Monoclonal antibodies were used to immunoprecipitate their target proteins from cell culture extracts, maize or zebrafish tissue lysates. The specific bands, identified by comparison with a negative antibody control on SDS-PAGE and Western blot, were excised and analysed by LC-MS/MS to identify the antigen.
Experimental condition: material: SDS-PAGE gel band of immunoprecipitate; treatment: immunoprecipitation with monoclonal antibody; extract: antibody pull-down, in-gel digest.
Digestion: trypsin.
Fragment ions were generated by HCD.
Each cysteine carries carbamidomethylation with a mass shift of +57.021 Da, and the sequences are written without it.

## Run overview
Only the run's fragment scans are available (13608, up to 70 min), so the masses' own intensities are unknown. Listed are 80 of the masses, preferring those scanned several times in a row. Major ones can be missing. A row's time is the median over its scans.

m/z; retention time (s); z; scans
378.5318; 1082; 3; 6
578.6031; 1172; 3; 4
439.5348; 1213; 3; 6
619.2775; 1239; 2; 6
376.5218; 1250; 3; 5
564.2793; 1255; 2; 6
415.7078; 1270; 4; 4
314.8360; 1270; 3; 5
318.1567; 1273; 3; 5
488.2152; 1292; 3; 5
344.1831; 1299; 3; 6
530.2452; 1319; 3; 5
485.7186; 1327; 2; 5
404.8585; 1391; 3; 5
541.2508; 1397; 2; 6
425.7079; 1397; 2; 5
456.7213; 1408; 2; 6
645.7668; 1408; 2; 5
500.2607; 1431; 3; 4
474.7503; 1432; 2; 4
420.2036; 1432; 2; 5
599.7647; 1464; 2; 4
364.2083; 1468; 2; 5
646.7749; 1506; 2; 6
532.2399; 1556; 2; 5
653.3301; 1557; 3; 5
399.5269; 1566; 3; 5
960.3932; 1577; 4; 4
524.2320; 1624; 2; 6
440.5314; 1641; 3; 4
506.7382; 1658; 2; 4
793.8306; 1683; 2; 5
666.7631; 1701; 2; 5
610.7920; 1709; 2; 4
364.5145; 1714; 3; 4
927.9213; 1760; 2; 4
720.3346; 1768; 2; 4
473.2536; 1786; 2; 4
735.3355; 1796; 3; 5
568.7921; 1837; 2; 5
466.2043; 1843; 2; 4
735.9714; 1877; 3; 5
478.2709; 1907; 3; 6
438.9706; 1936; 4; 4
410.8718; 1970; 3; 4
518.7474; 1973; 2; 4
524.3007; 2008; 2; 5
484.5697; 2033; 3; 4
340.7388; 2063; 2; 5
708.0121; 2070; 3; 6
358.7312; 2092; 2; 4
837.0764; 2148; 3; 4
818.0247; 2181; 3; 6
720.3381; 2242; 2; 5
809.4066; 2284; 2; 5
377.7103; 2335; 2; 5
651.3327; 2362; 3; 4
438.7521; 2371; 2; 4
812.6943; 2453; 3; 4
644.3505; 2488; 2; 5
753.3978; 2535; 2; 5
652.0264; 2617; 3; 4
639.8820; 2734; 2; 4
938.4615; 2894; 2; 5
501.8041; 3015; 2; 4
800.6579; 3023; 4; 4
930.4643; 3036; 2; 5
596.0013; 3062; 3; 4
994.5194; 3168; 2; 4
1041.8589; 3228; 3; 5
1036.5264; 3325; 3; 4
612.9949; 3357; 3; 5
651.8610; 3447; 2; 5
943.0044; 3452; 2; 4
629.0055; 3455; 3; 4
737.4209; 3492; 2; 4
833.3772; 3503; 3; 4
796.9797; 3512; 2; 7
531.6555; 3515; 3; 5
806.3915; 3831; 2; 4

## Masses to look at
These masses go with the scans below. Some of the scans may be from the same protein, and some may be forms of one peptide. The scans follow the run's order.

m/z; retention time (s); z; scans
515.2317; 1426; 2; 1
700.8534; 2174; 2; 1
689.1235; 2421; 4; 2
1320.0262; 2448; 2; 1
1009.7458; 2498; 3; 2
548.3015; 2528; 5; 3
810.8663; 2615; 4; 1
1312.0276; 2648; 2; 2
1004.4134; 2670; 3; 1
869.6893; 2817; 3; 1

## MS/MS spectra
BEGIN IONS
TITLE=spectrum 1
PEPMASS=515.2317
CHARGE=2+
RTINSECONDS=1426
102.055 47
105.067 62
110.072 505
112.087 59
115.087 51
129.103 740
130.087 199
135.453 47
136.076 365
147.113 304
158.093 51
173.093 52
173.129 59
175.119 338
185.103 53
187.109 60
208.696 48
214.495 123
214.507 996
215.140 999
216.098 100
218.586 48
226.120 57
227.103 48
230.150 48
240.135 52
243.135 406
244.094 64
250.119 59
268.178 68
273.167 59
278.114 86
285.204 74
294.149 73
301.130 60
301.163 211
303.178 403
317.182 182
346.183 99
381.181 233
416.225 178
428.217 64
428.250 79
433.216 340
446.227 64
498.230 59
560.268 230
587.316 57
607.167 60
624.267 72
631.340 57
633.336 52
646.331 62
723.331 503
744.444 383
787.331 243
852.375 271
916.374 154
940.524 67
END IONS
Matched peaks: y1 (147.113) | y2 (294.149) | y3 (381.181) | y5 (624.267) | y6 (787.331) | y7 (916.374) | b2 (243.135) | y1-H2O (129.103) | y1-NH3 (130.087) | y2-CH4SO (230.150) | y3-CH4SO (317.182) | y4-CH4SO (446.227) | y5-CH4SO (560.268) | y6-CH4SO (723.331) | y7-CH4SO (852.375) | a2 (215.140) | Imm-E (102.055) | Imm-Y (136.076)
Matches: {"IEYNESM[Oxidation]K": "near certain"}
Protein: SWI/SNF-related matrix-associated actin-dependent regulator of chromatin subfamily E member 1 (SMARCE1, Q969G3, Homo sapiens)

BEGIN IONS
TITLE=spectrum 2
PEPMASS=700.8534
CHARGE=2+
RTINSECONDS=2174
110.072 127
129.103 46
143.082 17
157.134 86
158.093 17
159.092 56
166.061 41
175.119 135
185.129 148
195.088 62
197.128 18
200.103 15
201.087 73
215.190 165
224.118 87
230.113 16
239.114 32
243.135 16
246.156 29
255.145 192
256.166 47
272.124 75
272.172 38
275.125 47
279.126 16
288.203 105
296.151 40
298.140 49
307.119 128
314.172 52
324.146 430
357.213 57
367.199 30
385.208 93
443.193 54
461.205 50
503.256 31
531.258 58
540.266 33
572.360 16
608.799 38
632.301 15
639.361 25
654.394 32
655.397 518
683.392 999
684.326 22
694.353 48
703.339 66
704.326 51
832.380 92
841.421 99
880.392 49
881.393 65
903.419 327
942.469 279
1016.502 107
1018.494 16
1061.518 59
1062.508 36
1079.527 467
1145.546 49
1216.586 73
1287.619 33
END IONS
Matched peaks: y1 (175.119) | y2 (246.156) | y4 (503.256) | y5 (632.301) | y6 (703.339) | y7 (832.380) | y8 (903.419) | y9 (1016.502) | y10 (1145.546) | y11 (1216.586) | y11^2 (608.799) | y12 (1287.619) | b2 (185.129) | b3 (256.166) | b4 (385.208) | y1-NH3 (158.093) | b4-H2O (367.199) | a2 (157.134) | a4 (357.213) | int(AAE) (272.124) | int(AEI) (314.172)
Matches: {"IAAEIAQ[Deamidated]AEEQAR": "near certain"}
Protein: SWI/SNF-related matrix-associated actin-dependent regulator of chromatin subfamily E member 1 (SMARCE1, Q969G3, Homo sapiens)

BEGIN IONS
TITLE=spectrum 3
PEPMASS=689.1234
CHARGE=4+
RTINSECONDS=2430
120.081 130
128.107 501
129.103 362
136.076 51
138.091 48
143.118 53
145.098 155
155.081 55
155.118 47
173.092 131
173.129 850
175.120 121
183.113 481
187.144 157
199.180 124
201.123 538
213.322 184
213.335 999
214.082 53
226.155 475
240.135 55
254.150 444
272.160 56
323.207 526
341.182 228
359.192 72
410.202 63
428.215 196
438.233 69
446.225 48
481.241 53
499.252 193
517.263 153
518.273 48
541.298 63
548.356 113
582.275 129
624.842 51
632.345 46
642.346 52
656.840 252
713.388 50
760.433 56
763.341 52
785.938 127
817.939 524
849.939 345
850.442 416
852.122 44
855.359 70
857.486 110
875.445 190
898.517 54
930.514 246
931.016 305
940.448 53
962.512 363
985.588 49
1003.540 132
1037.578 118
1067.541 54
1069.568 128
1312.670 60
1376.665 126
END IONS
Matched peaks: y1 (175.120) | y4 (582.275) | y8 (1067.541) | y11 (1376.665) | y14^2 (849.939) | y16^2 (962.512) | y18^2 (1069.568) | y18^3 (713.388) | b2 (201.123) | b3 (272.160) | b4 (359.192) | b5 (446.225) | y4-CH4SO (518.273) | y7-CH4SO (875.445) | y8-CH4SO (1003.540) | y11-CH4SO (1312.670) | y14-CH4SO^2 (817.939) | y16-CH4SO^2 (930.514) | y18-CH4SO^2 (1037.578) | b2-H2O (183.113) | b3-H2O (254.150) | b4-H2O (341.182) | b5-H2O (428.215) | a2 (173.129) | int(PKP) (323.207) | int(KPPD) (438.233) | int(PKPPK) (548.356) | Imm-Y (136.076) | y14^2 13C (850.442) | y16-CH4SO^2 13C (931.016)
Matches: {"VTASSGITIPKPPKPPDKPLM[Oxidation]PYM[Oxidation]R": "very likely"}
Protein: SWI/SNF-related matrix-associated actin-dependent regulator of chromatin subfamily E member 1 (SMARCE1, Q969G3, Homo sapiens)

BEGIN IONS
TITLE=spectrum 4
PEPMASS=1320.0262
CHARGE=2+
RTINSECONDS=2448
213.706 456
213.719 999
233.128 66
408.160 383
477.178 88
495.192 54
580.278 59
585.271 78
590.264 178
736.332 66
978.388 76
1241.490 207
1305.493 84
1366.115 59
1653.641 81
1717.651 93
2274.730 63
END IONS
Matched peaks: y5 (585.271) | y8 (978.388) | y11 (1305.493) | y15 (1717.651) | y11-CH4SO (1241.490)
Matches: {"GEPYM[Oxidation]SIQPAEDPDDYDDGFSM[Oxidation]K": "toss-up"}
Protein: SWI/SNF-related matrix-associated actin-dependent regulator of chromatin subfamily E member 1 (SMARCE1, Q969G3, Homo sapiens), if the peptide is right

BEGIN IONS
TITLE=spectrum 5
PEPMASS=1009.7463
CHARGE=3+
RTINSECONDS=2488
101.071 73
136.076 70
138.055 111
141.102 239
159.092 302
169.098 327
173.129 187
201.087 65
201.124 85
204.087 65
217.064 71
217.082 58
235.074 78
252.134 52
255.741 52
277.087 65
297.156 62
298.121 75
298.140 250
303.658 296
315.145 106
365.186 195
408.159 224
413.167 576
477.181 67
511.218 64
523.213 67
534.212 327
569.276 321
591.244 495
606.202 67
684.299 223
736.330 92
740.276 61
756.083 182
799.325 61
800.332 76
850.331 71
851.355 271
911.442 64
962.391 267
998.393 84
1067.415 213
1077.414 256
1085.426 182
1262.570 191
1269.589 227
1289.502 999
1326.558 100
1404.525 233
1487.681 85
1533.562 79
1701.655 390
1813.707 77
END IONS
Matched peaks: y3 (365.186) | y5 (569.276) | y6 (684.299) | y7 (799.325) | y8 (962.391) | y9 (1077.414) | y11 (1289.502) | y12 (1404.525) | y13 (1533.562) | y15 (1701.655) | b2 (277.087) | b5 (591.244) | b7 (851.355) | b8 (998.393) | b9 (1085.426) | b11 (1326.558) | b9-H2O (1067.415) | b9-H2O^2 (534.212) | b11-CH4SO (1262.570) | int(PA-CO) (141.102) | int(PA) (169.098) | int(SI-CO) (173.129) | int(AE) (201.087) | int(SI) (201.124) | int(M[Oxidation]S-H2O) (217.064) | int(M[Oxidation]S) (235.074) | int(QPA) (297.156) | int(PAE) (298.140) | int(PYM[Oxidation]) (408.159) | int(PAED) (413.167) | int(YM[Oxidation]SI) (511.218) | int(PDDYD) (606.202) | int(PYM[Oxidation]SIQ) (736.330) | Imm-Q (101.071) | Imm-Y (136.076)
Matches: {"M[Oxidation]EKGEPYM[Oxidation]SIQPAEDPDDYDDGFSMK": "near certain"}
Protein: SWI/SNF-related matrix-associated actin-dependent regulator of chromatin subfamily E member 1 (SMARCE1, Q969G3, Homo sapiens)

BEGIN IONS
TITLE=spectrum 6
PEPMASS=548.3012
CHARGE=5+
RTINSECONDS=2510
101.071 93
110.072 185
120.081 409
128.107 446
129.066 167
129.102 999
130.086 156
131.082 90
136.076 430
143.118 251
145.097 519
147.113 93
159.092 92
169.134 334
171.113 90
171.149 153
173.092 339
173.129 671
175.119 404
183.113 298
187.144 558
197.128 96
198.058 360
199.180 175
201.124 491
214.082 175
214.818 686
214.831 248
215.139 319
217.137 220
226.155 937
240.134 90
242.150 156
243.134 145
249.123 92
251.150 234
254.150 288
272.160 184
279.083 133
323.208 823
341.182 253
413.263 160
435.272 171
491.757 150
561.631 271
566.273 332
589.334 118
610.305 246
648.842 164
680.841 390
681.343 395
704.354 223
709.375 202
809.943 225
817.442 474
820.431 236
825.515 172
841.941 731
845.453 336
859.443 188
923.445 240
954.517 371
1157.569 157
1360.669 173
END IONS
Against scan 3, this peptide measures about 15.99 Da lighter. Shared peaks include that scan's b2, b3 and y1. Moved by the same mass, divided by the ion's charge: that scan's y4 to 566.273, y11 to 1360.669, y14^2 to 841.941, y16^2 to 954.517.
Matched peaks: y1 (175.119) | y4 (566.273) | y7 (923.445) | y11 (1360.669) | y11^2 (680.841) | y14^2 (841.941) | y14^3 (561.631) | y16^2 (954.517) | b2 (201.124) | b3 (272.160) | y11-CH4SO^2 (648.842) | y14-CH4SO^2 (809.943) | b2-H2O (183.113) | b3-H2O (254.150) | b4-H2O (341.182) | a2 (173.129) | int(PKP) (323.208) | Imm-Y (136.076) | y11^2 13C (681.343)
Matches: {"VTASSGITIPKPPKPPDKPLM[Oxidation]PYMR": "very likely"}
Protein: SWI/SNF-related matrix-associated actin-dependent regulator of chromatin subfamily E member 1 (SMARCE1, Q969G3, Homo sapiens)

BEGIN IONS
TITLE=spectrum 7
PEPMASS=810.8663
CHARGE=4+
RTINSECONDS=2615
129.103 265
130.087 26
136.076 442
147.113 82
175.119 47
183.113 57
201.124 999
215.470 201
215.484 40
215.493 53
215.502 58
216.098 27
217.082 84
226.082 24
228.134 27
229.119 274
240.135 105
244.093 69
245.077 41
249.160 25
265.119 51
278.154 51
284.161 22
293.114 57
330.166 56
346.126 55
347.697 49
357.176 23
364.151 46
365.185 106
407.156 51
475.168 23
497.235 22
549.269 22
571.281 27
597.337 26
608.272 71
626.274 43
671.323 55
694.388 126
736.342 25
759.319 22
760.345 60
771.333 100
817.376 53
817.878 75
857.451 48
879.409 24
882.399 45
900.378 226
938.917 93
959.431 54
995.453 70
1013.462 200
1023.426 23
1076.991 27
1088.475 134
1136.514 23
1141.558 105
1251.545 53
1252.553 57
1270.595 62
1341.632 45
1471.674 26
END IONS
Matched peaks: y1 (147.113) | y2 (278.154) | y3 (365.185) | y5 (608.272) | y6 (771.333) | y7 (900.378) | y8 (1013.462) | y9 (1141.558) | y9^2 (571.281) | y10 (1270.595) | y11 (1341.632) | y11^2 (671.323) | y13^2 (817.376) | y15^2 (938.917) | y16^2 (995.453) | y17^2 (1076.991) | b2 (229.119) | b3 (330.166) | b8 (959.431) | b9 (1088.475) | b10 (1251.545) | b10^2 (626.274) | y1-H2O (129.103) | y1-NH3 (130.087) | a2 (201.124) | int(NE-CO) (216.098) | int(TD) (217.082) | int(NE-H2O) (226.082) | int(LN) (228.134) | int(NE) (244.093) | int(DE) (245.077) | int(EY-CO) (265.119) | int(EY) (293.114) | int(TDE) (346.126) | int(LNE) (357.176) | int(YEA) (364.151) | int(NEY) (407.156) | int(TDEE) (475.168) | int(KQEY) (549.269) | Imm-Y (136.076) | y13^2 13C (817.878) | b10 13C (1252.553)
Matches: {"DLTDEEKQEYLNEYEAEKIEYNESMK": "near certain"}
Protein: SWI/SNF-related matrix-associated actin-dependent regulator of chromatin subfamily E member 1 (SMARCE1, Q969G3, Homo sapiens)

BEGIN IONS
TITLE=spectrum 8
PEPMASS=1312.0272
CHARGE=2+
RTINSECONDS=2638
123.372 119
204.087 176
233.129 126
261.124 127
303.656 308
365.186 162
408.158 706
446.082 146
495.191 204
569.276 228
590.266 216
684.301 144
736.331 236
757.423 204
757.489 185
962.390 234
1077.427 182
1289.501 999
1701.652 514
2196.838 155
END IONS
Against scan 5, the neutral mass is about 404.18 Da lighter. The peaks in common include that scan's y3, y5, y6, y8, y9, y11 and y15.
Matched peaks: y3 (365.186) | y5 (569.276) | y6 (684.301) | y8 (962.390) | y9 (1077.427) | y11 (1289.501) | y15 (1701.652) | y2-NH3 (261.124) | int(PYM[Oxidation]) (408.158) | int(PYM[Oxidation]S) (495.191) | int(PYM[Oxidation]SIQ) (736.331)
Matches: {"GEPYM[Oxidation]SIQPAEDPDDYDDGFSMK": "very likely"}
Protein: SWI/SNF-related matrix-associated actin-dependent regulator of chromatin subfamily E member 1 (SMARCE1, Q969G3, Homo sapiens)

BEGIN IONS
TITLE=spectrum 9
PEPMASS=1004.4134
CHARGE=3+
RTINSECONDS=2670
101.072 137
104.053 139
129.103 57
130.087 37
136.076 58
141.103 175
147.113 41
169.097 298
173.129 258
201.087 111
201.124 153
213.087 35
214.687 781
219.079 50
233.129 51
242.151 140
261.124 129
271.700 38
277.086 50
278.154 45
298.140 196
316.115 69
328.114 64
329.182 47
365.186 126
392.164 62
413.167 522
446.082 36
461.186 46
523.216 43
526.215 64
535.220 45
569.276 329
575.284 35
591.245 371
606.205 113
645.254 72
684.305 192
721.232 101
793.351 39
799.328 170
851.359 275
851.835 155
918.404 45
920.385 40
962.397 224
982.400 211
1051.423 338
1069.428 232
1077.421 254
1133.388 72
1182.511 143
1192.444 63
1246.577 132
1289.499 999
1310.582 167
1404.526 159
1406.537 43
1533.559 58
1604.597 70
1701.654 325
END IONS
Relative to scan 5, this peptide measures about 16.00 Da lighter. Recurring here: that scan's y6, y7, y8, y9, y11, y12, y13 and y15. Moved by the same mass: that scan's b8 to 982.400, b9 to 1069.428, b11 to 1310.582.
Matched peaks: y1 (147.113) | y2 (278.154) | y3 (365.186) | y5 (569.276) | y6 (684.305) | y7 (799.328) | y8 (962.397) | y9 (1077.421) | y10 (1192.444) | y11 (1289.499) | y11^2 (645.254) | y12 (1404.526) | y13 (1533.559) | y14 (1604.597) | y15 (1701.654) | b2 (277.086) | b5 (591.245) | b7 (851.359) | b8 (982.400) | b9 (1069.428) | b9^2 (535.220) | b10 (1182.511) | b11 (1310.582) | y1-H2O (129.103) | y1-NH3 (130.087) | y2-NH3 (261.124) | b2-CH4SO (213.087) | b8-CH4SO (918.404) | b9-H2O (1051.423) | b9-H2O^2 (526.215) | b11-CH4SO (1246.577) | int(PA-CO) (141.103) | int(PA) (169.097) | int(SI-CO) (173.129) | int(AE) (201.087) | int(SI) (201.124) | int(MS) (219.079) | int(IQ) (242.151) | int(PAE) (298.140) | int(AED) (316.115) | int(DPD) (328.114) | int(SIQ) (329.182) | int(PYM) (392.164) | int(PAED) (413.167) | int(PDDYD) (606.205) | int(PDDYDD) (721.232) | Imm-Q (101.072) | Imm-M (104.053) | Imm-Y (136.076)
Matches: {"M[Oxidation]EKGEPYMSIQPAEDPDDYDDGFSMK": "near certain"}
Protein: SWI/SNF-related matrix-associated actin-dependent regulator of chromatin subfamily E member 1 (SMARCE1, Q969G3, Homo sapiens)

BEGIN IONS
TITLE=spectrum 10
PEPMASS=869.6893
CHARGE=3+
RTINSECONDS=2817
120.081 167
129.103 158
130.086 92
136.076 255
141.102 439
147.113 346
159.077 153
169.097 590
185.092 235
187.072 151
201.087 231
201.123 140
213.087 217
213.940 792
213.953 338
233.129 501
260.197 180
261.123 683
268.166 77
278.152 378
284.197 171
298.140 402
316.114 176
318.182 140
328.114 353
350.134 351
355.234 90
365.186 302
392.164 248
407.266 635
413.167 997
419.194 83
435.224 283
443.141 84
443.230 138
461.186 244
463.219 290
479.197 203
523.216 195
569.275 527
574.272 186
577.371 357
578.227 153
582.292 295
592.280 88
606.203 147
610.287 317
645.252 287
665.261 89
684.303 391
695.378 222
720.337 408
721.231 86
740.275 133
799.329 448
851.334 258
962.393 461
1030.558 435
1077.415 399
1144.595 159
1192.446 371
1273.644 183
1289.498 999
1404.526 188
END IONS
Relative to scan 8, this peptide measures about 15.99 Da lighter. Shared peaks include scan 8's y3, y5, y6, y8, y9 and y11.
Matched peaks: y1 (147.113) | y2 (278.152) | y3 (365.186) | y5 (569.275) | y6 (684.303) | y7 (799.329) | y8 (962.393) | y9 (1077.415) | y10 (1192.446) | y11 (1289.498) | y11^2 (645.252) | y12 (1404.526) | y15^2 (851.334) | b2 (187.072) | b5 (578.227) | b6 (665.261) | y1-H2O (129.103) | y1-NH3 (130.086) | y2-NH3 (261.123) | a2 (159.077) | int(PAE) (298.140) | int(AED) (316.114) | int(DPD) (328.114) | int(PYM) (392.164) | int(PAED) (413.167) | int(DPDD) (443.141) | int(PYMS) (479.197) | int(PYMSI) (592.280) | int(PDDYD) (606.203) | int(PYMSIQ) (720.337) | int(PDDYDD) (721.231) | Imm-F (120.081) | Imm-Y (136.076)
Matches: {"GEPYMSIQPAEDPDDYDDGFSMK": "near certain"}
Protein: SWI/SNF-related matrix-associated actin-dependent regulator of chromatin subfamily E member 1 (SMARCE1, Q969G3, Homo sapiens)

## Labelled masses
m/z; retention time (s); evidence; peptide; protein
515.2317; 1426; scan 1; IEYNESM[Oxidation]K; SMARCE1
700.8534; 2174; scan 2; IAAEIAQ[Deamidated]AEEQAR; SMARCE1
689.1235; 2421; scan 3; VTASSGITIPKPPKPPDKPLM[Oxidation]PYM[Oxidation]R; SMARCE1
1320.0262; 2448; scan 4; GEPYM[Oxidation]SIQPAEDPDDYDDGFSM[Oxidation]K (uncertain); SMARCE1, if the peptide is right
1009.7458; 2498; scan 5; M[Oxidation]EKGEPYM[Oxidation]SIQPAEDPDDYDDGFSMK; SMARCE1
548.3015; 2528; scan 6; VTASSGITIPKPPKPPDKPLM[Oxidation]PYMR; SMARCE1
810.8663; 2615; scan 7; DLTDEEKQEYLNEYEAEKIEYNESMK; SMARCE1
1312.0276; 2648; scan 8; GEPYM[Oxidation]SIQPAEDPDDYDDGFSMK; SMARCE1
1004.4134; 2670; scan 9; M[Oxidation]EKGEPYMSIQPAEDPDDYDDGFSMK; SMARCE1
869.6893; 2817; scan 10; GEPYMSIQPAEDPDDYDDGFSMK; SMARCE1

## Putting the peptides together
- Scans 1, 2, 3, 5, 6, 7, 8, 9 and 10: 6 peptides of SWI/SNF-related matrix-associated actin-dependent regulator of chromatin subfamily E member 1 (SMARCE1, Q969G3, Homo sapiens). These scans cover residues 51-75, 106-131, 164-189 and 285-297 of its 411 residues. Scan 4 may belong here too.